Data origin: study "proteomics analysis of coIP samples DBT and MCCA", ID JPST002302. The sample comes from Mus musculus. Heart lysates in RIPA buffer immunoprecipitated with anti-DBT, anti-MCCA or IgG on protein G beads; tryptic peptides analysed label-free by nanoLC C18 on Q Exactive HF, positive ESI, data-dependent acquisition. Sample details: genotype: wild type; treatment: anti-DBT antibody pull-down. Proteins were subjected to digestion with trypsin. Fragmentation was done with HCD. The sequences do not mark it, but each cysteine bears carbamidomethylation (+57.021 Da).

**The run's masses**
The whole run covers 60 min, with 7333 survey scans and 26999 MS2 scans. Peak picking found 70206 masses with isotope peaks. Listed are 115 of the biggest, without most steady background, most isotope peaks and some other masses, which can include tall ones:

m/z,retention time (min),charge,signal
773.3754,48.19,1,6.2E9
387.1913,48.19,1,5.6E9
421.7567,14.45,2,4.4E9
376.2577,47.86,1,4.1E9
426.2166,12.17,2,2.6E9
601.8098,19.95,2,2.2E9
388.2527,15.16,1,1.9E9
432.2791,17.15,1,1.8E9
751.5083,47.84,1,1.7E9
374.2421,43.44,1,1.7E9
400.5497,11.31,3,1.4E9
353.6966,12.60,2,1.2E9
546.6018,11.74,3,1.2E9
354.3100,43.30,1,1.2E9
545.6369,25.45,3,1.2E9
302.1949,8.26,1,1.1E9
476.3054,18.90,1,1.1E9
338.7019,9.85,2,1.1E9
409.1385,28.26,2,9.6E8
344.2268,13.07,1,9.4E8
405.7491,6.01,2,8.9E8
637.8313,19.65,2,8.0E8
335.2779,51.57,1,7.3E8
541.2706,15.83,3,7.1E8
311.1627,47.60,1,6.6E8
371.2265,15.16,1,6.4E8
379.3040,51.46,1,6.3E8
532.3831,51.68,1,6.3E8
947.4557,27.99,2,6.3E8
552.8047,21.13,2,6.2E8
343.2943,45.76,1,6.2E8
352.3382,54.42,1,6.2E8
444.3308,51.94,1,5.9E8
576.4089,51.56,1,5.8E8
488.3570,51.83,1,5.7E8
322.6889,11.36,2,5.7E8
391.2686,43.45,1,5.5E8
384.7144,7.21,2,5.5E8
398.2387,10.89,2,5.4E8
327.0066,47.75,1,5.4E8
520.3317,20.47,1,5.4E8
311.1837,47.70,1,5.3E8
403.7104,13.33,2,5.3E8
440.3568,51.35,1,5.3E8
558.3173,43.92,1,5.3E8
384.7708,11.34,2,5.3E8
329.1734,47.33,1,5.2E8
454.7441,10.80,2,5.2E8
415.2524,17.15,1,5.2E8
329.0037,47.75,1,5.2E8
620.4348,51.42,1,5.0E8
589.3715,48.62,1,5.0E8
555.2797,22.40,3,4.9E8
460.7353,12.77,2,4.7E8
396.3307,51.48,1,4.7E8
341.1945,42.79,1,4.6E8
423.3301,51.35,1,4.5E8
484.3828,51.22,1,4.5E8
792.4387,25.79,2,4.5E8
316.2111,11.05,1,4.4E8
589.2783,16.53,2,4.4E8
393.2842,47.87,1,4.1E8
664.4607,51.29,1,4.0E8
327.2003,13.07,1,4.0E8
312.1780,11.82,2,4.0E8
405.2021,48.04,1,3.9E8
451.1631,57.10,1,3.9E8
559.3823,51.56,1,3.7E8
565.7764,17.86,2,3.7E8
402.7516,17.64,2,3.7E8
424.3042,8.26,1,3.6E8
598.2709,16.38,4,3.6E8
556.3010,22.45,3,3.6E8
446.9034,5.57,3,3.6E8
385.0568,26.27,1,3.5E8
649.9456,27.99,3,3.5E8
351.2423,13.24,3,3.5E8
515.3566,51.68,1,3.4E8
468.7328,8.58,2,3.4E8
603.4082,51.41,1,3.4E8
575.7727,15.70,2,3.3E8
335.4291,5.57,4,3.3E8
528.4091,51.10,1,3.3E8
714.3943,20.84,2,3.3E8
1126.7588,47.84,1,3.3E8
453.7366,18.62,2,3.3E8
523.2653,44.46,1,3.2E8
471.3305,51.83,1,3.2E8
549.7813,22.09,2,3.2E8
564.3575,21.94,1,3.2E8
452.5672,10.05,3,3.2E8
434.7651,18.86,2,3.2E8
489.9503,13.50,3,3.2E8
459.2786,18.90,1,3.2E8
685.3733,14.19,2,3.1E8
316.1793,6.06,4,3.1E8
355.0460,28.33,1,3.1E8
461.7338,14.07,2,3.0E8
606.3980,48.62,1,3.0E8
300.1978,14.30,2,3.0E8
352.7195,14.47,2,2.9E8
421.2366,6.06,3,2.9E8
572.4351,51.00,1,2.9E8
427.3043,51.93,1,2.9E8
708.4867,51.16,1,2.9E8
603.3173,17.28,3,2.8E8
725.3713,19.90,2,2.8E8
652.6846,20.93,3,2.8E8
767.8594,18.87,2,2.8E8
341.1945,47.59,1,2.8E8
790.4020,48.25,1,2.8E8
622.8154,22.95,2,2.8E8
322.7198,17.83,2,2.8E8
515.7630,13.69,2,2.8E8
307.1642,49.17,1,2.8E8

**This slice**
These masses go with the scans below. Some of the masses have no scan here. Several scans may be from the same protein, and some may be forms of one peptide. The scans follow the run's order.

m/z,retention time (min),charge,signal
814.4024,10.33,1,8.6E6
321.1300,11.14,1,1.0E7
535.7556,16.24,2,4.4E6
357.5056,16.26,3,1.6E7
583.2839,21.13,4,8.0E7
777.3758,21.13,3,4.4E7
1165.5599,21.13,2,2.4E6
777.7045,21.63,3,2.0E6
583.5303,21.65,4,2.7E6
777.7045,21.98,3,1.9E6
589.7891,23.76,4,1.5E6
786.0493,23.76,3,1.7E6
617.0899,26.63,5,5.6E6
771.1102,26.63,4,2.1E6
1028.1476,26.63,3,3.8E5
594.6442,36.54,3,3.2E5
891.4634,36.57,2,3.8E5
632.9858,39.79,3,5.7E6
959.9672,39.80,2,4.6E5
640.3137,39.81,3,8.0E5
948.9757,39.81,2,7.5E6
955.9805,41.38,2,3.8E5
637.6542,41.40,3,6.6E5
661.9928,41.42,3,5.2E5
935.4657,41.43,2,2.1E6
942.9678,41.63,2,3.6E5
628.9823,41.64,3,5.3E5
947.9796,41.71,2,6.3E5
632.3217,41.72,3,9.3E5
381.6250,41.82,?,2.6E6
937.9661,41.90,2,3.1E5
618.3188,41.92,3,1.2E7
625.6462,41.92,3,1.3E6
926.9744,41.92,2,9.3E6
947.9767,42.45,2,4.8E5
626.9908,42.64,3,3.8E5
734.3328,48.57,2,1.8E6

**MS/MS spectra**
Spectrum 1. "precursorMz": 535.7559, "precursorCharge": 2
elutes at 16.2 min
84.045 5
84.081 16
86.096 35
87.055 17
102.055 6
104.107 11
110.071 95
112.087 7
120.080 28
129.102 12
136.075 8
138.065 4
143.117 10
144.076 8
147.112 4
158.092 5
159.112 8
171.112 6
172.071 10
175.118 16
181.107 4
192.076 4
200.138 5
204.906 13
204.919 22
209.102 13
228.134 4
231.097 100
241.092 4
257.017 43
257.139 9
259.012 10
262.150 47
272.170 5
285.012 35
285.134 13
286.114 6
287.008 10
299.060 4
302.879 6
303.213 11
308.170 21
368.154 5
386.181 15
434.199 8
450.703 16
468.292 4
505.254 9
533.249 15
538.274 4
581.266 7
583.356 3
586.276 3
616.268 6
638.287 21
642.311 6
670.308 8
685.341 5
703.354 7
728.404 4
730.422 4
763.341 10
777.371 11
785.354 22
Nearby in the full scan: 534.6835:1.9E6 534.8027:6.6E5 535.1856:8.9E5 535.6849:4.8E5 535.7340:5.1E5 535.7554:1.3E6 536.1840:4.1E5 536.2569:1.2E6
Fragment matches: {"110.071": "imm H", "120.080": "imm F", "143.117": "a2", "171.112": "b2", "231.097": "y2", "308.170": "b3", "368.154": "y3", "386.181": "HFT internal", "450.703": "y7++", "533.249": "HFTF internal", "538.274": "b5-H2O", "616.268": "y5", "685.341": "b6-H2O", "703.354": "b6", "763.341": "y6"}
Sequence: VAHFTFHPD
How sure: secure
Source protein: 2-oxoisovalerate dehydrogenase subunit beta, mitochondrial (Bckdhb, Q6P3A8)

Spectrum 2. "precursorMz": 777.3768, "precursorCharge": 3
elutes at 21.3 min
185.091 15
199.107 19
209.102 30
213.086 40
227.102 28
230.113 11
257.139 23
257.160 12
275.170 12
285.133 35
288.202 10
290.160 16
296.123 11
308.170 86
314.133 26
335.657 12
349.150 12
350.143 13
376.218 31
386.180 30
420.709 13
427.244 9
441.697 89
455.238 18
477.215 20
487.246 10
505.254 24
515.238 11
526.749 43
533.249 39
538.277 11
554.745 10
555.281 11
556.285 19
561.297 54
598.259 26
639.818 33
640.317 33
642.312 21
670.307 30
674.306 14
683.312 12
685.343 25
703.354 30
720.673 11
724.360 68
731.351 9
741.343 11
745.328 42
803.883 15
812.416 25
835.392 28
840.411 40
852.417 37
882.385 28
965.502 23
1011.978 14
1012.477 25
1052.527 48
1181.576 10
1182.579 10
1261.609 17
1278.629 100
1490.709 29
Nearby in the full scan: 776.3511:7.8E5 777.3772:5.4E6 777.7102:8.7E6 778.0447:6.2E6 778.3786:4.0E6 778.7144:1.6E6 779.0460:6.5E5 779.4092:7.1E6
Against scan 1, this peptide measures about 1259.61 Da heavier. Shared peaks include that scan's b3 and b6. Moved by the same mass: that scan's y2 to 1490.709 (y13 here).
Fragment matches: {"185.091": "PD-CO internal", "199.107": "PE-CO internal", "209.102": "AH internal", "213.086": "PD internal", "227.102": "PE internal", "230.113": "QT internal", "257.139": "HF-CO internal", "257.160": "y2-H2O", "275.170": "y2", "285.133": "HF internal", "290.160": "b3-H2O", "296.123": "PES-H2O internal", "308.170": "b3", "314.133": "PES internal", "349.150": "QYG internal", "350.143": "HPD internal", "376.218": "y3", "386.180": "HFT internal", "420.709": "b7++", "427.244": "a4", "455.238": "b4", "487.246": "y4-NH3", "526.749": "b9++", "533.249": "HFTF internal", "538.277": "b5-H2O", "556.285": "b5", "561.297": "y5", "639.818": "y11++", "640.317": "y11++ iso1", "674.306": "b12-H2O++", "683.312": "b12++", "685.343": "b6-H2O", "703.354": "b6", "720.673": "y18+++", "724.360": "y6", "803.883": "b14++", "812.416": "a7", "835.392": "y7-NH3", "840.411": "b7", "852.417": "y7", "965.502": "y8", "1011.978": "y17++", "1012.477": "y17++ iso1", "1052.527": "y9", "1181.576": "y10", "1182.579": "y10 iso1", "1261.609": "y11-NH3", "1278.629": "y11", "1490.709": "y13"}
Sequence: VAHFTFHPDPESLQYGQTQK
How sure: secure
Source protein: 2-oxoisovalerate dehydrogenase subunit beta, mitochondrial (Bckdhb, Q6P3A8)

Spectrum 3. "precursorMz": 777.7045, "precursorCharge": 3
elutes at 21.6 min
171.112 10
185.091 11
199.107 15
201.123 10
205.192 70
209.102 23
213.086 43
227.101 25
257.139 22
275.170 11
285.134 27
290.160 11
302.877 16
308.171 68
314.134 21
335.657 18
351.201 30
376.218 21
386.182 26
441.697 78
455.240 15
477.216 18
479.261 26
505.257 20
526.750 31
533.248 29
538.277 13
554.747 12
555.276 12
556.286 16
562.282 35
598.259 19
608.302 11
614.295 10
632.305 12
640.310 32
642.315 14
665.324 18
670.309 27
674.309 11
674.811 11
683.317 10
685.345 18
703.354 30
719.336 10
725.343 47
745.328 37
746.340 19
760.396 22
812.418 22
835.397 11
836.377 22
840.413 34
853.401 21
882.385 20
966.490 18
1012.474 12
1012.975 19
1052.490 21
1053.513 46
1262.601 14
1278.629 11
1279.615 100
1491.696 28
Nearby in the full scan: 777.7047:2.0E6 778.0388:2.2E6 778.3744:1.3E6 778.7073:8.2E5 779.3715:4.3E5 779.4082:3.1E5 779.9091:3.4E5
Relative to scan 2, this peptide measures about 0.98 Da heavier. The peaks in common include scan 2's b4, b5, b6, b7, b9++, b12++, y2 and y3. Shifted by that mass: that scan's y5 to 562.282, y6 to 725.343, y7 to 853.401, y8 to 966.490, y9 to 1053.513.
Fragment matches: {"171.112": "b2", "185.091": "PD-CO internal", "199.107": "PE-CO internal", "201.123": "SL internal", "209.102": "AH internal", "213.086": "PD internal", "227.101": "PE internal", "257.139": "HF-CO internal", "275.170": "y2", "285.134": "HF internal", "290.160": "b3-H2O", "308.171": "b3", "314.134": "PES internal", "376.218": "y3", "386.182": "HFT internal", "455.240": "b4", "505.257": "y4", "526.750": "b9++", "533.248": "HFTF internal", "538.277": "b5-H2O", "555.276": "PESLQ internal", "556.286": "b5", "562.282": "y5", "640.310": "y11++", "674.309": "b12-H2O++", "674.811": "b12-H2O++ iso1", "683.317": "b12++", "685.345": "b6-H2O", "703.354": "b6", "725.343": "y6", "812.418": "a7", "835.397": "y7-H2O", "836.377": "y7-NH3", "840.413": "b7", "853.401": "y7", "966.490": "y8", "1012.474": "y17++", "1012.975": "y17++ iso1", "1052.490": "b9", "1053.513": "y9", "1279.615": "y11", "1491.696": "y13"}
Sequence: VAHFTFHPDPESLQYGQ[+0.9840]TQK
How sure: secure
Source protein: 2-oxoisovalerate dehydrogenase subunit beta, mitochondrial (Bckdhb, Q6P3A8)

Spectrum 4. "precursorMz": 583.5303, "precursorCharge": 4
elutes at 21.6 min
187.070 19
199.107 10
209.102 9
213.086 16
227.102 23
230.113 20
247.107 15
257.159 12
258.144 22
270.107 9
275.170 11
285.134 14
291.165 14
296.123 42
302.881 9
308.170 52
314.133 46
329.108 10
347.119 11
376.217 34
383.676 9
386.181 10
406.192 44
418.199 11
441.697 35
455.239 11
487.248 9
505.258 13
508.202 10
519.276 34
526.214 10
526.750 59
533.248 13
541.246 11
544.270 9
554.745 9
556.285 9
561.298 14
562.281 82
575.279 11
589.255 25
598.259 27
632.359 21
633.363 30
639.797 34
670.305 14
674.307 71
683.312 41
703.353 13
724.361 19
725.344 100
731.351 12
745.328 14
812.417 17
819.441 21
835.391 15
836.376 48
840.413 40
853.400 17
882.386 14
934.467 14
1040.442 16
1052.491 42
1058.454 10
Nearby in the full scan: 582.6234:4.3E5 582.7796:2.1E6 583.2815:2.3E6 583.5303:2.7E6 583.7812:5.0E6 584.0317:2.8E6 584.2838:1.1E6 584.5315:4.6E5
Same neutral mass as scan 3, in a different charge state and at about the same time. Recurring here: that scan's b9++, b12++, y2, y3, y4, y5, y6 and y7.
Fragment matches: {"187.070": "GQ[+0.9840] internal", "199.107": "PE-CO internal", "209.102": "AH internal", "213.086": "PD internal", "227.102": "PE internal", "230.113": "TQ internal", "257.159": "y2-H2O", "258.144": "y2-NH3", "275.170": "y2", "285.134": "HF internal", "296.123": "PES-H2O internal", "308.170": "b3", "314.133": "PES internal", "376.217": "y3", "386.181": "HFT internal", "418.199": "y7-H2O++", "455.239": "b4", "487.248": "y4-H2O", "505.258": "y4", "526.214": "PDPES internal", "526.750": "b9++", "533.248": "HFTF internal", "544.270": "y5-H2O", "556.285": "b5", "562.281": "y5", "575.279": "b10++", "639.797": "b11++", "674.307": "b12-H2O++", "683.312": "b12++", "703.353": "b6", "725.344": "y6", "812.417": "a7", "835.391": "y7-H2O", "836.376": "y7-NH3", "840.413": "b7", "853.400": "y7", "1052.491": "b9"}
Sequence: VAHFTFHPDPESLQYGQ[+0.9840]TQK
How sure: secure
Source protein: 2-oxoisovalerate dehydrogenase subunit beta, mitochondrial (Bckdhb, Q6P3A8)

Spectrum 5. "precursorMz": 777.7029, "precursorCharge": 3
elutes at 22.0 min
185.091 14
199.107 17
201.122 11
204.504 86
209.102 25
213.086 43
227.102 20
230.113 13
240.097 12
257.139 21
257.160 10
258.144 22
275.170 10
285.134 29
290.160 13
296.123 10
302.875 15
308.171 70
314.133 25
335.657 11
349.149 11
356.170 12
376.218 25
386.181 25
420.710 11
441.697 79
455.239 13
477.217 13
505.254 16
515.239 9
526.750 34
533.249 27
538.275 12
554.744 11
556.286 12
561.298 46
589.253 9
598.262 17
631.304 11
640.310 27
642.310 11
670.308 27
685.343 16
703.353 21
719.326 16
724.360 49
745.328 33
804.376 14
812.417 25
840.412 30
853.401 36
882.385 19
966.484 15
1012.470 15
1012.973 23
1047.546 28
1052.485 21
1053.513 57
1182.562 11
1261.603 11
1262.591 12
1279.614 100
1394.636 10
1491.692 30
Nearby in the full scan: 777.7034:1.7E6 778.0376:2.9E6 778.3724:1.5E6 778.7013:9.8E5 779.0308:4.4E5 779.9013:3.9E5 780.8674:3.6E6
Same precursor as scan 3 and at about the same time. A modification may sit on another residue here, which would move the fragments between the two sites. Shared peaks include scan 3's y3, y7, y8, y9, y11, y11++, y13 and y17++.
Fragment matches: {"185.091": "PD-CO internal", "199.107": "PE-CO internal", "201.122": "SL internal", "209.102": "AH internal", "213.086": "PD internal", "227.102": "PE internal", "230.113": "QT internal", "257.139": "HF-CO internal", "257.160": "y2-H2O", "258.144": "y2-NH3", "275.170": "y2", "285.134": "HF internal", "290.160": "b3-H2O", "296.123": "PES-H2O internal", "308.171": "b3", "314.133": "PES internal", "349.149": "YGQ internal", "356.170": "AHF internal", "376.218": "y3", "386.181": "HFT internal", "420.710": "b7++", "455.239": "b4", "526.750": "b9++", "533.249": "HFTF internal", "538.275": "b5-H2O", "556.286": "b5", "561.298": "y5", "631.304": "y11-H2O++", "640.310": "y11++", "685.343": "b6-H2O", "703.353": "b6", "719.326": "PESLQ[+0.9840]Y internal", "724.360": "y6", "804.376": "b14++", "812.417": "a7", "840.412": "b7", "853.401": "y7", "966.484": "y8", "1012.470": "y17++", "1012.973": "y17++ iso1", "1052.485": "b9", "1053.513": "y9", "1182.562": "y10", "1261.603": "y11-H2O", "1262.591": "y11-NH3", "1279.614": "y11", "1394.636": "y12", "1491.692": "y13"}
Sequence: VAHFTFHPDPESLQ[+0.9840]YGQTQK
How sure: secure
Source protein: 2-oxoisovalerate dehydrogenase subunit beta, mitochondrial (Bckdhb, Q6P3A8)

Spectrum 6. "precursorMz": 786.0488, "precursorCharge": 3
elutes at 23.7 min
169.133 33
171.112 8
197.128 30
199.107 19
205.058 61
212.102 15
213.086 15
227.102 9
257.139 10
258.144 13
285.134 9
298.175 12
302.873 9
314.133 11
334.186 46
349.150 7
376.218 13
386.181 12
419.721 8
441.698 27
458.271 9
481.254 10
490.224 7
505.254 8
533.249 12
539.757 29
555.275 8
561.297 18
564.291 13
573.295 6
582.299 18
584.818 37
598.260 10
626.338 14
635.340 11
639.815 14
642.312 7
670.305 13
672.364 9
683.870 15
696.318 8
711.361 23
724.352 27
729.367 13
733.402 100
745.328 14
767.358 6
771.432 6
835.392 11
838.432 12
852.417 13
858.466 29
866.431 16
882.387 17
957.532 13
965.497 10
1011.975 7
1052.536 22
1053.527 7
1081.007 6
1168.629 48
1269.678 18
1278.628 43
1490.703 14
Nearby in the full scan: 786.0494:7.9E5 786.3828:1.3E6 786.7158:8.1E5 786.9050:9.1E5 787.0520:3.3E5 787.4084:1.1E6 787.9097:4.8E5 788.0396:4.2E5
Against scan 2, this peptide measures about 26.02 Da heavier. The peaks in common include scan 2's y6, y7, y8, y9, y11, y11++, y13 and y17++. Shifted by that mass: that scan's b3 to 334.186, b4 to 481.254, b5 to 582.299, b6 to 729.367, b7 to 866.431.
Fragment matches: {"169.133": "a2", "197.128": "b2", "258.144": "y2-NH3", "314.133": "PES internal", "334.186": "b3", "349.150": "QYG internal", "376.218": "y3", "386.181": "HFT internal", "481.254": "b4", "533.249": "HFTF internal", "539.757": "b9++", "555.275": "PESLQ internal", "561.297": "y5", "564.291": "b5-H2O", "582.299": "b5", "639.815": "y11++", "696.318": "b12++", "711.361": "b6-H2O", "724.352": "y6", "729.367": "b6", "835.392": "y7-NH3", "838.432": "a7", "852.417": "y7", "866.431": "b7", "965.497": "y8", "1011.975": "y17++", "1052.536": "y9", "1278.628": "y11", "1490.703": "y13"}
Sequence: [+26.0157]-VAHFTFHPDPESLQYGQTQK
How sure: probable
Source protein: 2-oxoisovalerate dehydrogenase subunit beta, mitochondrial (Bckdhb, Q6P3A8)

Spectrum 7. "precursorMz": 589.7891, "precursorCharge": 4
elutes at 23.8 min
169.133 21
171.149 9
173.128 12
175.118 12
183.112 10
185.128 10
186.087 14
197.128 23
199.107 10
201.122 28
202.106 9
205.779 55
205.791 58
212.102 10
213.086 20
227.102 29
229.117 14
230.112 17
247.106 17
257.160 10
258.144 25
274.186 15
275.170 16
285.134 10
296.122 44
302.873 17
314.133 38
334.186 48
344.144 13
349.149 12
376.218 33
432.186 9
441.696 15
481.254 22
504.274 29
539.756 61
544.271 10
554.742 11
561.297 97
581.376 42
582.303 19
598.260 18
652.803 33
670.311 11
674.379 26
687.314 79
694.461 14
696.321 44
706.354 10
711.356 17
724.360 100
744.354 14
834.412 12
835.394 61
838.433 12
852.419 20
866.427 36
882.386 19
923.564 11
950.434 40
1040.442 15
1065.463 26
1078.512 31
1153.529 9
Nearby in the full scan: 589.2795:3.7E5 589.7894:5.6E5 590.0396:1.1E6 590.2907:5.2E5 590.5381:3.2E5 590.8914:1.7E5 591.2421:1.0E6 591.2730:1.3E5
The same neutral mass as scan 6, at another charge and at about the same time. The peaks in common include that scan's b5, b7, b9++, b12++, y3, y5, y6 and y7.
Fragment matches: {"169.133": "a2", "173.128": "SL-CO internal", "183.112": "SL-H2O internal", "186.087": "GQ internal", "197.128": "b2", "199.107": "PE-CO internal", "201.122": "SL internal", "212.102": "QT-H2O internal", "213.086": "PD internal", "227.102": "PE internal", "230.112": "QT internal", "257.160": "y2-H2O", "258.144": "y2-NH3", "275.170": "y2", "285.134": "HF internal", "296.122": "PES-H2O internal", "314.133": "PES internal", "334.186": "b3", "349.149": "QYG internal", "376.218": "y3", "481.254": "b4", "504.274": "y4", "539.756": "b9++", "544.271": "y5-NH3", "561.297": "y5", "582.303": "b5", "652.803": "b11++", "687.314": "b12-H2O++", "696.321": "b12++", "706.354": "y6-H2O", "711.356": "b6-H2O", "724.360": "y6", "744.354": "y19+++", "834.412": "y7-H2O", "835.394": "y7-NH3", "838.433": "a7", "852.419": "y7", "866.427": "b7", "1078.512": "b9"}
Sequence: [+26.0157]-VAHFTFHPDPESLQYGQTQK
How sure: probable
Source protein: 2-oxoisovalerate dehydrogenase subunit beta, mitochondrial (Bckdhb, Q6P3A8)

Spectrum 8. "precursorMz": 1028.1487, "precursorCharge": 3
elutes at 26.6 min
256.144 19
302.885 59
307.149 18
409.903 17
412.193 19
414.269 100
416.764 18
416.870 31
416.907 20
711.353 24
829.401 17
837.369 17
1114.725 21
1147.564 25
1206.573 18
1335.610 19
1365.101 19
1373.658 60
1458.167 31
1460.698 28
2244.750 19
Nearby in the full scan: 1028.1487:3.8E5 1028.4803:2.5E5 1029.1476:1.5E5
Fragment matches: {"412.193": "b4", "414.269": "y4", "711.353": "y6", "829.401": "y15-H2O++", "1147.564": "y10", "1335.610": "y24++", "1373.658": "y12", "1460.698": "y13"}
Sequence: APWGCVGHGALYHSQSPEAFFAHCPGIK with an M+1 precursor
How sure: uncertain
Source protein: 2-oxoisovalerate dehydrogenase subunit beta, mitochondrial (Bckdhb, Q6P3A8), if the peptide is right

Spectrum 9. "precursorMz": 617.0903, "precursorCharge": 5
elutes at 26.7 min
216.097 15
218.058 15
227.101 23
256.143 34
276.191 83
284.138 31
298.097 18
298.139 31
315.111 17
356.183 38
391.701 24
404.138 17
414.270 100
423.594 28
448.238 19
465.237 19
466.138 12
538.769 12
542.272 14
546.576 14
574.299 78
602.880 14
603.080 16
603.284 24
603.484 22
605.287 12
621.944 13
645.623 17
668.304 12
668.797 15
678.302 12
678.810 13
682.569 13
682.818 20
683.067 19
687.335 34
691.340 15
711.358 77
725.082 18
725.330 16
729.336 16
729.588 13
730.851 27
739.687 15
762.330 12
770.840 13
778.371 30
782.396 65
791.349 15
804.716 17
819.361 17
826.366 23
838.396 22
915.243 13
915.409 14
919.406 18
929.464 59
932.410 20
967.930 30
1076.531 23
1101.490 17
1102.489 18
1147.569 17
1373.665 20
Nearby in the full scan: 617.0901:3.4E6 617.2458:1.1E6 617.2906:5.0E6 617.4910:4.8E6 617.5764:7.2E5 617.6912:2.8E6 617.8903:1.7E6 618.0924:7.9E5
Fragment matches: {"216.097": "SQ internal", "218.058": "GC internal", "227.101": "PE internal", "256.143": "PW-CO internal", "284.138": "PW internal", "298.097": "HC internal", "298.139": "PEA internal", "315.111": "CPG internal", "356.183": "y6++", "391.701": "y7++", "404.138": "WGC internal", "414.270": "y4", "465.237": "y8++", "538.769": "y9++", "574.299": "y5", "602.880": "y27^5", "603.080": "y27^5 iso1", "603.284": "y27^5 iso2", "603.484": "y27^5 iso3", "645.623": "b18+++", "687.335": "y12++", "711.358": "y6", "730.851": "y13++", "739.687": "y20+++", "782.396": "y7", "838.396": "y15++", "929.464": "y8", "967.930": "b18++", "1076.531": "y9", "1147.569": "y10", "1373.665": "y12"}
Sequence: APWGCVGHGALYHSQSPEAFFAHCPGIK
How sure: probable
Source protein: 2-oxoisovalerate dehydrogenase subunit beta, mitochondrial (Bckdhb, Q6P3A8)

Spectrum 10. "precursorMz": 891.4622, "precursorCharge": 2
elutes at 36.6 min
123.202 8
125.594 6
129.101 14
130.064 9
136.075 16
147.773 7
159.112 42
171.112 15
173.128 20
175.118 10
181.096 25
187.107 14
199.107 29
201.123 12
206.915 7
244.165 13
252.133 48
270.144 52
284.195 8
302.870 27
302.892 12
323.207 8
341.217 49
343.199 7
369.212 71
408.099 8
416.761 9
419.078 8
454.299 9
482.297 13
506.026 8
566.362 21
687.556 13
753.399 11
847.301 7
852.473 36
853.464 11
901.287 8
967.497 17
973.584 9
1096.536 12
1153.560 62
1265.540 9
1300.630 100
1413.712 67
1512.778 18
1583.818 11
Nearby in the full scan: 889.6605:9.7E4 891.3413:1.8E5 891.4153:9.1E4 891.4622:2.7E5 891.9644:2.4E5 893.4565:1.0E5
Fragment matches: {"171.112": "a2", "175.118": "y1", "181.096": "b2-H2O", "199.107": "b2", "252.133": "b3-H2O", "270.144": "b3", "284.195": "AVI internal", "341.217": "a4", "369.212": "b4", "454.299": "a5", "482.297": "b5", "753.399": "y7", "852.473": "y8", "967.497": "y9", "1096.536": "y10", "1153.560": "y11", "1300.630": "y12", "1413.712": "y13", "1512.778": "y14", "1583.818": "y15"}
Sequence: PTAVIFGEDVAFGGVFR
How sure: secure
Source protein: 2-oxoisovalerate dehydrogenase subunit beta, mitochondrial (Bckdhb, Q6P3A8)

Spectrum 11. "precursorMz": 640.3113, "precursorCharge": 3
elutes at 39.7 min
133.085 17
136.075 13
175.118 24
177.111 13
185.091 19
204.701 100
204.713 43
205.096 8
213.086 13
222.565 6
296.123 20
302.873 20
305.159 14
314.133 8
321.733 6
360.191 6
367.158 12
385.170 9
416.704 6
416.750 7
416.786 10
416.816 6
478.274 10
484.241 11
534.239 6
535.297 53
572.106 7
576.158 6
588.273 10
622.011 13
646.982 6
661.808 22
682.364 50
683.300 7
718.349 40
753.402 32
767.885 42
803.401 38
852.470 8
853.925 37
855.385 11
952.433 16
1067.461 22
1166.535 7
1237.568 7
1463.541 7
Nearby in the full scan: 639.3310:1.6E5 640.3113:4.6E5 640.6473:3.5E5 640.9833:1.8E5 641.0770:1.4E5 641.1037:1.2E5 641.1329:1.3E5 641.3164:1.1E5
Relative to scan 10, this peptide measures about 137.00 Da heavier. Shared peaks include that scan's y1, y7 and y8.
Fragment matches: {"175.118": "y1", "185.091": "a2", "205.096": "FG internal", "213.086": "b2", "296.123": "b3-H2O", "305.159": "y2-NH3", "314.133": "b3", "367.158": "b4-H2O", "385.170": "b4", "478.274": "y4", "484.241": "b5", "535.297": "y5", "588.273": "y11++", "661.808": "y12++", "682.364": "y6", "718.349": "y13++", "753.402": "y7", "767.885": "y14++", "803.401": "y15++", "852.470": "y8", "853.925": "y16++", "952.433": "b9", "1067.461": "b10", "1166.535": "b11", "1237.568": "b12"}
Sequence: DPTAVIFGEDVAFGGVFR with a sodium ion in place of a proton (+21.982 Da); the site is not settled
How sure: probable
Source protein: 2-oxoisovalerate dehydrogenase subunit beta, mitochondrial (Bckdhb, Q6P3A8)

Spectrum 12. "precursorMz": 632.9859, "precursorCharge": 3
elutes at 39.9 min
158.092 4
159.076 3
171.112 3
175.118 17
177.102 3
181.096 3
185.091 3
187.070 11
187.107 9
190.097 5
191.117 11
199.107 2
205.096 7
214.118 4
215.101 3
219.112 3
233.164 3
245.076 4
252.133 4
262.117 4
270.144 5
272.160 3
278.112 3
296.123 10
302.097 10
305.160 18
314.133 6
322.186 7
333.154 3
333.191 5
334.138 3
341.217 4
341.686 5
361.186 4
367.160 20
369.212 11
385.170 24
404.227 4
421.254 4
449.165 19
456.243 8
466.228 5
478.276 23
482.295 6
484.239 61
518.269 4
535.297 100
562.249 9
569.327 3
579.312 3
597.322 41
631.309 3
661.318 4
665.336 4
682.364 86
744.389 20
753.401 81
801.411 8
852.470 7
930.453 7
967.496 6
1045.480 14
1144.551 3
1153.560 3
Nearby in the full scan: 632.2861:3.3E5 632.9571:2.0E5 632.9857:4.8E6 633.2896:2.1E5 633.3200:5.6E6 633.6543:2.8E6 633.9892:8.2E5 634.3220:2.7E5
Compared with scan 11, this peptide measures about 21.98 Da lighter. The peaks in common include scan 11's b4, b5, y1, y4, y5, y6, y7 and y8. Shifted by that mass: that scan's b9 to 930.453, b10 to 1045.480, b11 to 1144.551.
Fragment matches: {"158.092": "y1-NH3", "159.076": "GE-CO internal", "171.112": "AV internal", "175.118": "y1", "177.102": "FG-CO internal", "181.096": "PT-H2O internal", "185.091": "a2", "187.070": "GE internal", "187.107": "DV-CO internal", "191.117": "AF-CO internal", "199.107": "PT internal", "205.096": "FG internal", "214.118": "GGV internal", "215.101": "DV internal", "219.112": "AF internal", "245.076": "ED internal", "252.133": "PTA-H2O internal", "262.117": "FGG internal", "270.144": "PTA internal", "272.160": "TAV internal", "296.123": "b3-H2O", "302.097": "GED internal", "305.160": "y2-NH3", "314.133": "b3", "322.186": "y2", "333.154": "AFGG internal", "334.138": "FGE internal", "341.686": "y6++", "361.186": "FGGV internal", "367.160": "b4-H2O", "369.212": "PTAV internal", "385.170": "b4", "404.227": "y3-NH3", "421.254": "y3", "449.165": "FGED internal", "456.243": "a5", "466.228": "b5-H2O", "478.276": "y4", "482.295": "PTAVI internal", "484.239": "b5", "518.269": "y5-NH3", "535.297": "y5", "569.327": "a6", "579.312": "b6-H2O", "597.322": "b6", "665.336": "y6-NH3", "682.364": "y6", "744.389": "b7", "753.401": "y7", "801.411": "b8", "852.470": "y8", "930.453": "b9", "967.496": "y9", "1045.480": "b10", "1144.551": "b11", "1153.560": "y11"}
Sequence: DPTAVIFGEDVAFGGVFR
How sure: secure
Source protein: 2-oxoisovalerate dehydrogenase subunit beta, mitochondrial (Bckdhb, Q6P3A8)

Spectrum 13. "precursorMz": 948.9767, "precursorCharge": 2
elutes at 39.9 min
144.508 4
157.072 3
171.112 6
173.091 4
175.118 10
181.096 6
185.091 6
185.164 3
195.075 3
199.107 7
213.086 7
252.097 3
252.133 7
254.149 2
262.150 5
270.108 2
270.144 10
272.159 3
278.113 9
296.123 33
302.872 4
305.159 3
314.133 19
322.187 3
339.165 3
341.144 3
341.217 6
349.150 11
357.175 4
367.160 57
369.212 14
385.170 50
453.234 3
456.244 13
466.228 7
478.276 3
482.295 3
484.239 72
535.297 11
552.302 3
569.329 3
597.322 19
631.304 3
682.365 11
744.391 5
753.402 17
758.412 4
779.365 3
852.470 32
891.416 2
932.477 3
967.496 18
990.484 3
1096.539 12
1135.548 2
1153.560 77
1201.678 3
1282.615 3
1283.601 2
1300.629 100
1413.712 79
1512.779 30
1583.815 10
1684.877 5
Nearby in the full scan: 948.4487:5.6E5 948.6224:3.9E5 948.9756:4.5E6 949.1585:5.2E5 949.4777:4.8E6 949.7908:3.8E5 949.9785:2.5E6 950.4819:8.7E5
The same neutral mass as scan 12, at another charge and at about the same time. The peaks in common include scan 12's y2, y4, y5, y6, y7, y8, y9 and y11.
Fragment matches: {"171.112": "AV internal", "173.091": "TA internal", "175.118": "y1", "181.096": "PT-H2O internal", "185.091": "a2", "195.075": "b2-H2O", "199.107": "PT internal", "213.086": "b2", "252.133": "PTA-H2O internal", "254.149": "TAV-H2O internal", "270.144": "PTA internal", "272.159": "TAV internal", "296.123": "b3-H2O", "305.159": "y2-NH3", "314.133": "b3", "322.187": "y2", "357.175": "a4", "367.160": "b4-H2O", "369.212": "PTAV internal", "385.170": "b4", "456.244": "a5", "466.228": "b5-H2O", "478.276": "y4", "482.295": "PTAVI internal", "484.239": "b5", "535.297": "y5", "569.329": "a6", "597.322": "b6", "682.365": "y6", "744.391": "b7", "753.402": "y7", "852.470": "y8", "967.496": "y9", "1096.539": "y10", "1135.548": "y11-H2O", "1153.560": "y11", "1282.615": "y12-H2O", "1283.601": "y12-NH3", "1300.629": "y12", "1413.712": "y13", "1512.779": "y14", "1583.815": "y15", "1684.877": "y16"}
Sequence: DPTAVIFGEDVAFGGVFR
How sure: secure
Source protein: 2-oxoisovalerate dehydrogenase subunit beta, mitochondrial (Bckdhb, Q6P3A8)

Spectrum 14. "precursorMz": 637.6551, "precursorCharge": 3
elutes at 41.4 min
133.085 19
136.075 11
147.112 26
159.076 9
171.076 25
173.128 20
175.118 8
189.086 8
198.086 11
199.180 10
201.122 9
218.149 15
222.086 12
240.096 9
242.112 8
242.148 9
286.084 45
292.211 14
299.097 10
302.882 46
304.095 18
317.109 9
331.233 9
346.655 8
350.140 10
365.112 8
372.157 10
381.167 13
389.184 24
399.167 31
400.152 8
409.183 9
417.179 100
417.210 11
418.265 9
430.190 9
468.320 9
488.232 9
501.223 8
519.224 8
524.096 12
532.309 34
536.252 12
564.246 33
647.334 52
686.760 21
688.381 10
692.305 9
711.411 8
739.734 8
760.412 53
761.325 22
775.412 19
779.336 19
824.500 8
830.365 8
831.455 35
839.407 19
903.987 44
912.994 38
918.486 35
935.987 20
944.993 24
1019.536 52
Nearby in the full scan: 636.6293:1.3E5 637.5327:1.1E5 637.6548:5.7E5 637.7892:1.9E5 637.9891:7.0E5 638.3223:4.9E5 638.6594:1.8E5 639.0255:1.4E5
Fragment matches: {"147.112": "y1", "159.076": "SA internal", "171.076": "TS-H2O internal", "189.086": "TS internal", "201.122": "y2-NH3", "218.149": "y2", "240.096": "b2-CH4SO", "286.084": "b2-H2O", "299.097": "DNS-H2O internal", "304.095": "b2", "317.109": "DNS internal", "331.233": "y3", "389.184": "a3", "399.167": "b3-H2O", "400.152": "b3-NH3", "417.179": "b3", "418.265": "y4", "430.190": "LDNS internal", "532.309": "y5", "536.252": "a4", "564.246": "b4", "647.334": "y6", "692.305": "b5", "760.412": "y7", "761.325": "b6-H2O", "779.336": "b6", "831.455": "y8", "918.486": "y9", "1019.536": "y10"}
Sequence: [+42.0106]-M[+15.9949]NLFQSITSALDNSLAK
How sure: probable
Source protein: 2-oxoisovalerate dehydrogenase subunit beta, mitochondrial (Bckdhb, Q6P3A8)

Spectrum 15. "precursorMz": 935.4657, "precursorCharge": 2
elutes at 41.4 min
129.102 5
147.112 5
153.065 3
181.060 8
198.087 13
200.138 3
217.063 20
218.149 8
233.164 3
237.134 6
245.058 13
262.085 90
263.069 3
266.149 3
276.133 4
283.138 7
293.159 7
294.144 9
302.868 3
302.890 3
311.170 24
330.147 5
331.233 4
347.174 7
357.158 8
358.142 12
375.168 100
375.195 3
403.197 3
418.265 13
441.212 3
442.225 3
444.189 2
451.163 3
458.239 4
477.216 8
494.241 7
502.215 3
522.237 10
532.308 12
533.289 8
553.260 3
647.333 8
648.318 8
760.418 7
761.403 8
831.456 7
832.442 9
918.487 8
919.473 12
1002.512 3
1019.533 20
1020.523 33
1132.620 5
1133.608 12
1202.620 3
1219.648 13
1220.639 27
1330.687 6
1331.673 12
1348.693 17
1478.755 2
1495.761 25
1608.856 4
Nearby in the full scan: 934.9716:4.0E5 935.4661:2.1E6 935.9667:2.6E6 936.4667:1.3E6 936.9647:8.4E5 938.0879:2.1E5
Relative to scan 14, this peptide measures about 41.03 Da lighter. Shared peaks include that scan's y1, y2, y3 and y4.
Fragment matches: {"129.102": "y1-H2O", "147.112": "y1", "198.087": "b2-CH4SO", "200.138": "y2-H2O", "218.149": "y2", "245.058": "b2-NH3", "262.085": "b2", "276.133": "FQ internal", "311.170": "b3-CH4SO", "331.233": "y3", "347.174": "a3", "357.158": "b3-H2O", "358.142": "b3-NH3", "375.168": "b3", "418.265": "y4", "458.239": "b4-CH4SO", "494.241": "a4", "522.237": "b4", "533.289": "y5", "648.318": "y6", "761.403": "y7", "832.442": "y8", "919.473": "y9", "1002.512": "y10-H2O", "1020.523": "y10", "1133.608": "y11", "1202.620": "y12-H2O", "1220.639": "y12", "1330.687": "y13-H2O", "1331.673": "y13-NH3", "1348.693": "y13", "1495.761": "y14", "1608.856": "y15"}
Sequence: M[+15.9949]NLFQSITSALDN[+0.9840]SLAK
How sure: favoured
Other possibilities: M[+15.9949]NLFQ[+0.9840]SITSALDNSLAK (outside chance)
Source protein: 2-oxoisovalerate dehydrogenase subunit beta, mitochondrial (Bckdhb, Q6P3A8)

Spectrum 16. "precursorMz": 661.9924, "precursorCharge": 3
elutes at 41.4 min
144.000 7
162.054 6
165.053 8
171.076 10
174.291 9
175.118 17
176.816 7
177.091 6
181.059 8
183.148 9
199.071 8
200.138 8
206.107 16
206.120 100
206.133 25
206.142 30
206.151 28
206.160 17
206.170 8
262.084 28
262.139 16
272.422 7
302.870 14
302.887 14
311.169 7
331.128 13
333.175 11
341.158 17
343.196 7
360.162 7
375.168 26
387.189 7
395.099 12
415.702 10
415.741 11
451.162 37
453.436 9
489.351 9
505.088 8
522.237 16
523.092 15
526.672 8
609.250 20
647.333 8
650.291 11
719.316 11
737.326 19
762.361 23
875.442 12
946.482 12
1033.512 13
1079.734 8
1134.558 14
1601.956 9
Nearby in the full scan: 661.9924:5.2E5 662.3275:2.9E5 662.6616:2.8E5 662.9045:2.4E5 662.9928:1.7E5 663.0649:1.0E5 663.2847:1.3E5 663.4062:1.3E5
Fragment matches: {"262.084": "b2", "262.139": "y2", "311.169": "b3-CH4SO", "333.175": "y3", "375.168": "b3", "522.237": "b4", "647.333": "y6", "650.291": "b5", "719.316": "b6-H2O", "737.326": "b6", "762.361": "y7", "875.442": "y8", "946.482": "y9", "1033.512": "y10", "1134.558": "y11"}
Sequence: M[+15.9949]NLFQSITSALDNSLAKD
How sure: secure
Source protein: 2-oxoisovalerate dehydrogenase subunit beta, mitochondrial (Bckdhb, Q6P3A8)

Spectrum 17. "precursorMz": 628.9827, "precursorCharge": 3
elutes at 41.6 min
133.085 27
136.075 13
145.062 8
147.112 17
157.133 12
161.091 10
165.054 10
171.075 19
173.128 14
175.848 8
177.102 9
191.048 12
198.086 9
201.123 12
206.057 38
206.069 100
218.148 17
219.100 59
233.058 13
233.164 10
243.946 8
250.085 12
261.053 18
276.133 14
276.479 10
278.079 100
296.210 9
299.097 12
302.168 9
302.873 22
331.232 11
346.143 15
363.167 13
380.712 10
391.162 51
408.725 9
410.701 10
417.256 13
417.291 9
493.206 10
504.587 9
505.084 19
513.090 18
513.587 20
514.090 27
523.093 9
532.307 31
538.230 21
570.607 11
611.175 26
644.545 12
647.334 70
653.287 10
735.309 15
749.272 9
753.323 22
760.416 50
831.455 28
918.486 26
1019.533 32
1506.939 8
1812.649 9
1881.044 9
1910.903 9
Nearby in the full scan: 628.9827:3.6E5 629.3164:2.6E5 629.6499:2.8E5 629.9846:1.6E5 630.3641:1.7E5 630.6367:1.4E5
Compared with scan 14, this peptide measures about 26.02 Da lighter. Recurring here: that scan's y2, y3, y5, y6, y7, y8, y9 and y10. Moved by the same mass: that scan's b2 to 278.079, b3 to 391.162, b4 to 538.230, b6 to 753.323.
Fragment matches: {"147.112": "y1", "201.123": "y2-NH3", "218.148": "y2", "250.085": "a2", "261.053": "b2-NH3", "276.133": "FQ internal", "278.079": "b2", "302.168": "SIT internal", "331.232": "y3", "363.167": "a3", "380.712": "y7++", "391.162": "b3", "532.307": "y5", "538.230": "b4", "647.334": "y6", "735.309": "b6-H2O", "753.323": "b6", "760.416": "y7", "831.455": "y8", "918.486": "y9", "1019.533": "y10"}
Sequence: M[+31.9898]NLFQSITSALDNSLAK
How sure: probable
Source protein: 2-oxoisovalerate dehydrogenase subunit beta, mitochondrial (Bckdhb, Q6P3A8)

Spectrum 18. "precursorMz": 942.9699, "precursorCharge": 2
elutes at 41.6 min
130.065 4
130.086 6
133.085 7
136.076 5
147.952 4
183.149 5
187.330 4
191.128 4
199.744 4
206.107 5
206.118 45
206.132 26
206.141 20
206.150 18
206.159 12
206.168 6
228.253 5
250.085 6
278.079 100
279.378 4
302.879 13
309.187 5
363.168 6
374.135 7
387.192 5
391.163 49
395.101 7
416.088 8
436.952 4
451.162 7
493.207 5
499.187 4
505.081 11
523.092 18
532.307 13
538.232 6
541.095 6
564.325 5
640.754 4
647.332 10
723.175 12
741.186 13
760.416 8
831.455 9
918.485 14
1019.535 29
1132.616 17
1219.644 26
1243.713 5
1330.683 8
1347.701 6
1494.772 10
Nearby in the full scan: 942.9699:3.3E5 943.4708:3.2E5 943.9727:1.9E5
The same neutral mass as scan 17, in a different charge state and at about the same time. The peaks in common include scan 17's b3, b4, y5, y6, y7, y8, y9 and y10.
Fragment matches: {"130.086": "y1-NH3", "250.085": "a2", "278.079": "b2", "363.168": "a3", "374.135": "b3-NH3", "391.163": "b3", "532.307": "y5", "538.232": "b4", "647.332": "y6", "760.416": "y7", "831.455": "y8", "918.485": "y9", "1019.535": "y10", "1132.616": "y11", "1219.644": "y12", "1330.683": "y13-NH3", "1347.701": "y13", "1494.772": "y14"}
Sequence: M[+31.9898]NLFQSITSALDNSLAK
How sure: probable
Source protein: 2-oxoisovalerate dehydrogenase subunit beta, mitochondrial (Bckdhb, Q6P3A8)

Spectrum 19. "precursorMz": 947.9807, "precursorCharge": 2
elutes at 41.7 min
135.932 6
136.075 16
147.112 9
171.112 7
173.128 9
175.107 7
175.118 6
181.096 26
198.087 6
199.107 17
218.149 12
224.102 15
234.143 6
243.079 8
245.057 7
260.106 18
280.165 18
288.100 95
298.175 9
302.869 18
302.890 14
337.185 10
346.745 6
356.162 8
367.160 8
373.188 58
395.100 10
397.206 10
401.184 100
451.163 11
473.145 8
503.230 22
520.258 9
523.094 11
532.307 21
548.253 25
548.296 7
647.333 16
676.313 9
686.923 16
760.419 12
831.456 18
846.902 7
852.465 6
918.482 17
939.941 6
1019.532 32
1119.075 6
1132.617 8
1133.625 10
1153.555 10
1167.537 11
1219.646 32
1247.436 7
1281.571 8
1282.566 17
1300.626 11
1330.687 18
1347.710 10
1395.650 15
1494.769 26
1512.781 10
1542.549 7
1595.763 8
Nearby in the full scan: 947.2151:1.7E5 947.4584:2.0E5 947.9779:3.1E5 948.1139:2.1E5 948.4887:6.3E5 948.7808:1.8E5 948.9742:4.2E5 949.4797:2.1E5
Relative to scan 14, this peptide measures about 16.00 Da lighter. The peaks in common include that scan's y1, y2, y5, y6, y7, y8, y9 and y10. Moved by the same mass: that scan's b2 to 288.100, b3 to 401.184, b4 to 548.253, b5 to 676.313.
Fragment matches: {"147.112": "y1", "218.149": "y2", "224.102": "b2-CH4SO", "260.106": "a2", "288.100": "b2", "337.185": "b3-CH4SO", "373.188": "a3", "401.184": "b3", "520.258": "a4", "532.307": "y5", "548.253": "b4", "647.333": "y6", "676.313": "b5", "760.419": "y7", "831.456": "y8", "918.482": "y9", "1019.532": "y10", "1132.617": "y11", "1133.625": "y11 iso1", "1219.646": "y12", "1330.687": "y13-NH3", "1347.710": "y13", "1494.769": "y14"}
Sequence: [+26.0157]-M[+15.9949]NLFQSITSALDNSLAK
How sure: probable
Source protein: 2-oxoisovalerate dehydrogenase subunit beta, mitochondrial (Bckdhb, Q6P3A8)

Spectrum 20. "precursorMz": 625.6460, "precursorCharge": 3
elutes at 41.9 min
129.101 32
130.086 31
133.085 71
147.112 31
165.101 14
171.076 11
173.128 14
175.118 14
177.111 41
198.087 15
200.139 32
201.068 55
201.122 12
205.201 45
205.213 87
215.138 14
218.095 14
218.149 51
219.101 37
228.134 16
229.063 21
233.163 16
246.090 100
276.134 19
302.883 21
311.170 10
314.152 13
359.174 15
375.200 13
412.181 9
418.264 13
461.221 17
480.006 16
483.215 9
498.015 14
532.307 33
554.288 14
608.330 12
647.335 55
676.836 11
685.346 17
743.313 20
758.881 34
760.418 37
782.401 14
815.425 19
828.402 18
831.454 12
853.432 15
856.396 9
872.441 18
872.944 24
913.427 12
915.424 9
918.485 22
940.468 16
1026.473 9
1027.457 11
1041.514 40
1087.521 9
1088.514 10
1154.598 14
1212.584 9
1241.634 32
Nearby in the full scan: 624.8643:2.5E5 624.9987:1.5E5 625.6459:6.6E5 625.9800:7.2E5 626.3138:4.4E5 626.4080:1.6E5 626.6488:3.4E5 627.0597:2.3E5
Against scan 17, this peptide measures about 10.01 Da lighter. Recurring here: that scan's y1, y2 and y5.
Fragment matches: {"129.101": "y1-H2O", "130.086": "y1-NH3", "147.112": "y1", "200.139": "y2-H2O", "201.122": "y2-NH3", "218.095": "a2", "218.149": "y2", "229.063": "b2-NH3", "246.090": "b2", "359.174": "b3", "375.200": "NLF internal", "418.264": "y4", "532.307": "y5", "676.836": "y13-NH3++", "685.346": "y13++", "758.881": "y14++", "782.401": "y7", "815.425": "y15++", "853.432": "y8", "872.441": "y16++", "872.944": "y16++ iso1", "940.468": "y9", "1041.514": "y10", "1154.598": "y11", "1241.634": "y12"}
Sequence: MNLFQSITSALDNSLAK and a sodium ion in place of a proton (+21.982 Da), position not fixed by the fragments
How sure: probable
Source protein: 2-oxoisovalerate dehydrogenase subunit beta, mitochondrial (Bckdhb, Q6P3A8)

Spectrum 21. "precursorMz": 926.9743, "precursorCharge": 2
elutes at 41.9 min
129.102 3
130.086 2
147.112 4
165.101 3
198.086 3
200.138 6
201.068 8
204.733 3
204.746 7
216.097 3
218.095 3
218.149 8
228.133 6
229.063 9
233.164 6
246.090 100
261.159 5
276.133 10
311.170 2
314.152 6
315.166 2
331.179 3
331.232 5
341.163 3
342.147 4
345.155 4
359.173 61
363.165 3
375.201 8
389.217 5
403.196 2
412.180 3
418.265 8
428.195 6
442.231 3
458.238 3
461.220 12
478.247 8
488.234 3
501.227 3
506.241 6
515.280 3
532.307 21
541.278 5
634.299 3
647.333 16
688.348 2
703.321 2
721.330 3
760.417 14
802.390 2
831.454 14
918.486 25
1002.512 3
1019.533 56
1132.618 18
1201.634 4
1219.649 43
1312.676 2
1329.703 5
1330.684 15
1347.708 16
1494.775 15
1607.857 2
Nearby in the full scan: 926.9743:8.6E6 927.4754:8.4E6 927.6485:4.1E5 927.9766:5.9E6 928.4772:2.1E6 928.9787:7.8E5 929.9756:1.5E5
Compared with scan 20, this peptide measures about 21.98 Da lighter. Shared peaks include that scan's b2, b3, y1, y2, y4 and y5. Moved by the same mass: scan 20's y7 to 760.417, y8 to 831.454, y9 to 918.486, y10 to 1019.533, y11 to 1132.618.
Fragment matches: {"129.102": "y1-H2O", "130.086": "y1-NH3", "147.112": "y1", "198.086": "QS-H2O internal", "200.138": "y2-H2O", "216.097": "QS internal", "218.095": "a2", "218.149": "y2", "228.133": "NL internal", "229.063": "b2-NH3", "233.164": "LF-CO internal", "246.090": "b2", "261.159": "LF internal", "276.133": "FQ internal", "315.166": "NSL internal", "331.179": "a3", "331.232": "y3", "341.163": "b3-H2O", "342.147": "b3-NH3", "345.155": "FQS-H2O internal", "359.173": "b3", "363.165": "FQS internal", "375.201": "NLF internal", "389.217": "LFQ internal", "418.265": "y4", "478.247": "a4", "488.234": "b4-H2O", "506.241": "b4", "515.280": "y5-NH3", "532.307": "y5", "634.299": "b5", "647.333": "y6", "703.321": "b6-H2O", "721.330": "b6", "760.417": "y7", "831.454": "y8", "918.486": "y9", "1002.512": "y10-NH3", "1019.533": "y10", "1132.618": "y11", "1201.634": "y12-H2O", "1219.649": "y12", "1329.703": "y13-H2O", "1330.684": "y13-NH3", "1347.708": "y13", "1494.775": "y14", "1607.857": "y15"}
Sequence: MNLFQSITSALDNSLAK
How sure: secure
Source protein: 2-oxoisovalerate dehydrogenase subunit beta, mitochondrial (Bckdhb, Q6P3A8)

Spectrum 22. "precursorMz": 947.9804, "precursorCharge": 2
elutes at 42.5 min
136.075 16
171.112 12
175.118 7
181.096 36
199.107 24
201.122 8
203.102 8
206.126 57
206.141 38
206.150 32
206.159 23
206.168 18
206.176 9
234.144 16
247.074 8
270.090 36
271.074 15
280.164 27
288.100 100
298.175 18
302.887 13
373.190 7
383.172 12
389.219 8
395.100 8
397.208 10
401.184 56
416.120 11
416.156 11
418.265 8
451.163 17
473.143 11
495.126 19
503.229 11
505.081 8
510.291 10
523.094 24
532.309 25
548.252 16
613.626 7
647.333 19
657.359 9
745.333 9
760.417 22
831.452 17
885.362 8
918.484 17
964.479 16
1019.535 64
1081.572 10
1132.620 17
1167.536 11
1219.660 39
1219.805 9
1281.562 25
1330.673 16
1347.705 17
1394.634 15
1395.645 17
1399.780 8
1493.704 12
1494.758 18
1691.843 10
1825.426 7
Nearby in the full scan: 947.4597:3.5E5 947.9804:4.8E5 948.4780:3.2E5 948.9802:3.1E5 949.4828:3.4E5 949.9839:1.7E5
The same precursor as scan 19. Recurring here: scan 19's y6, y7, y8, y9, y10, y11, y12 and y13.
Fragment matches: {"201.122": "y2-NH3", "270.090": "b2-H2O", "271.074": "b2-NH3", "288.100": "b2", "373.190": "a3", "383.172": "b3-H2O", "389.219": "LFQ internal", "401.184": "b3", "418.265": "y4", "532.309": "y5", "548.252": "b4", "647.333": "y6", "745.333": "b6-H2O", "760.417": "y7", "831.452": "y8", "918.484": "y9", "1019.535": "y10", "1132.620": "y11", "1219.660": "y12", "1330.673": "y13-NH3", "1347.705": "y13"}
Sequence: [+26.0157]-M[+15.9949]NLFQSITSALDNSLAK
How sure: favoured
Source protein: 2-oxoisovalerate dehydrogenase subunit beta, mitochondrial (Bckdhb, Q6P3A8), if the peptide is right

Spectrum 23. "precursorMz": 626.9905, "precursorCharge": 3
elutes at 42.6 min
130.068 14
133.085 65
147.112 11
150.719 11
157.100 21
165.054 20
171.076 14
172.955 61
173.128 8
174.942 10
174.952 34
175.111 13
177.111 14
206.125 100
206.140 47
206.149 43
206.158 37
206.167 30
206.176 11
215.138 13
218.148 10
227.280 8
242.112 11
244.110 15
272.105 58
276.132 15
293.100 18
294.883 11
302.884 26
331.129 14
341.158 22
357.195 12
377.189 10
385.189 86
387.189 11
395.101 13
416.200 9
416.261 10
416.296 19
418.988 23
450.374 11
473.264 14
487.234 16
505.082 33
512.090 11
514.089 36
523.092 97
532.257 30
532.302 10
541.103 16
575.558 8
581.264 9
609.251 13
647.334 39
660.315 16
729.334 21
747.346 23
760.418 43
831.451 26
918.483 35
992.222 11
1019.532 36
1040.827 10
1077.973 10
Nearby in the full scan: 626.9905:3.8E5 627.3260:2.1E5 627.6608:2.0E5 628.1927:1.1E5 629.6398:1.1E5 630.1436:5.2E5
Relative to scan 19, this peptide measures about 16.00 Da lighter. The peaks in common include that scan's y1, y2, y5, y6, y7, y8, y9 and y10. Shifted by that mass: scan 19's b2 to 272.105, b3 to 385.189, b4 to 532.257, b5 to 660.315.
Fragment matches: {"130.068": "a1", "147.112": "y1", "218.148": "y2", "244.110": "a2", "272.105": "b2", "357.195": "a3", "385.189": "b3", "387.189": "SALD internal", "532.257": "b4", "532.302": "y5", "647.334": "y6", "660.315": "b5", "729.334": "b6-H2O", "747.346": "b6", "760.418": "y7", "831.451": "y8", "918.483": "y9", "1019.532": "y10"}
Sequence: [+26.0157]-MNLFQSITSALDNSLAK
How sure: probable
Source protein: 2-oxoisovalerate dehydrogenase subunit beta, mitochondrial (Bckdhb, Q6P3A8)

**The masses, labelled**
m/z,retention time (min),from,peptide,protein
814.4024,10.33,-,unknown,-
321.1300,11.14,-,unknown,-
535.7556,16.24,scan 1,VAHFTFHPD,Bckdhb
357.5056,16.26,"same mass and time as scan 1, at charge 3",VAHFTFHPD,Bckdhb
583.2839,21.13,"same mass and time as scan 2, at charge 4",VAHFTFHPDPESLQYGQTQK,Bckdhb
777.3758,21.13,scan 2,VAHFTFHPDPESLQYGQTQK,Bckdhb
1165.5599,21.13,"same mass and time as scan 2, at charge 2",VAHFTFHPDPESLQYGQTQK,Bckdhb
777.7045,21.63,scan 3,VAHFTFHPDPESLQYGQ[+0.9840]TQK,Bckdhb
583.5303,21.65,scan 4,VAHFTFHPDPESLQYGQ[+0.9840]TQK,Bckdhb
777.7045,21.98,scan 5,VAHFTFHPDPESLQ[+0.9840]YGQTQK,Bckdhb
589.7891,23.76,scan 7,[+26.0157]-VAHFTFHPDPESLQYGQTQK,Bckdhb
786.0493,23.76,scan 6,[+26.0157]-VAHFTFHPDPESLQYGQTQK,Bckdhb
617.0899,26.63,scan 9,APWGCVGHGALYHSQSPEAFFAHCPGIK,Bckdhb
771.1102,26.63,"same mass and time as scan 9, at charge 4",APWGCVGHGALYHSQSPEAFFAHCPGIK,Bckdhb
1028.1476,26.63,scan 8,APWGCVGHGALYHSQSPEAFFAHCPGIK with an M+1 precursor (uncertain),"Bckdhb, if the peptide is right"
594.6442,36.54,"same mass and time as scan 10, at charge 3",PTAVIFGEDVAFGGVFR,Bckdhb
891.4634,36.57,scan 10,PTAVIFGEDVAFGGVFR,Bckdhb
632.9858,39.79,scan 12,DPTAVIFGEDVAFGGVFR,Bckdhb
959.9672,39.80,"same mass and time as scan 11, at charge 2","DPTAVIFGEDVAFGGVFR and a sodium ion in place of a proton (+21.982 Da), position not fixed by the fragments",Bckdhb
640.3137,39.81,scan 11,"DPTAVIFGEDVAFGGVFR and a sodium ion in place of a proton (+21.982 Da), position not fixed by the fragments",Bckdhb
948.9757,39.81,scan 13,DPTAVIFGEDVAFGGVFR,Bckdhb
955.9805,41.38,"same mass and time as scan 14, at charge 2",[+42.0106]-M[+15.9949]NLFQSITSALDNSLAK,Bckdhb
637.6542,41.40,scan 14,[+42.0106]-M[+15.9949]NLFQSITSALDNSLAK,Bckdhb
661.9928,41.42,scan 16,M[+15.9949]NLFQSITSALDNSLAKD,Bckdhb
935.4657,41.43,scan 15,M[+15.9949]NLFQSITSALDN[+0.9840]SLAK (site uncertain),Bckdhb
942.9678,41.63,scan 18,M[+31.9898]NLFQSITSALDNSLAK,Bckdhb
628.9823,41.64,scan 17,M[+31.9898]NLFQSITSALDNSLAK,Bckdhb
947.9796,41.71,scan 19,[+26.0157]-M[+15.9949]NLFQSITSALDNSLAK,Bckdhb
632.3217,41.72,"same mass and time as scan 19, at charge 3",[+26.0157]-M[+15.9949]NLFQSITSALDNSLAK,Bckdhb
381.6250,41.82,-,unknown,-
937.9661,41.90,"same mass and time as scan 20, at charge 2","MNLFQSITSALDNSLAK and a sodium ion in place of a proton (+21.982 Da), position not fixed by the fragments",Bckdhb
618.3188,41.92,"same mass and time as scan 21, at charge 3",MNLFQSITSALDNSLAK,Bckdhb
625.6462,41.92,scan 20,"MNLFQSITSALDNSLAK and a sodium ion in place of a proton (+21.982 Da), position not fixed by the fragments",Bckdhb
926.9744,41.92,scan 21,MNLFQSITSALDNSLAK,Bckdhb
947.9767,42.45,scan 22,[+26.0157]-M[+15.9949]NLFQSITSALDNSLAK (uncertain),"Bckdhb, if the peptide is right"
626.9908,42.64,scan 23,[+26.0157]-MNLFQSITSALDNSLAK,Bckdhb
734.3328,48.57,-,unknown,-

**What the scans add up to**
- Scans 1, 2, 3, 4, 5, 6, 7, 9, 10, 11, 12, 13, 14, 15, 16, 17, 18, 19, 20, 21 and 23: 7 peptides of 2-oxoisovalerate dehydrogenase subunit beta, mitochondrial (Bckdhb, Q6P3A8). These scans cover residues 49-103 and 182-209 of its 390 residues. Scans 8 and 22 may belong here too.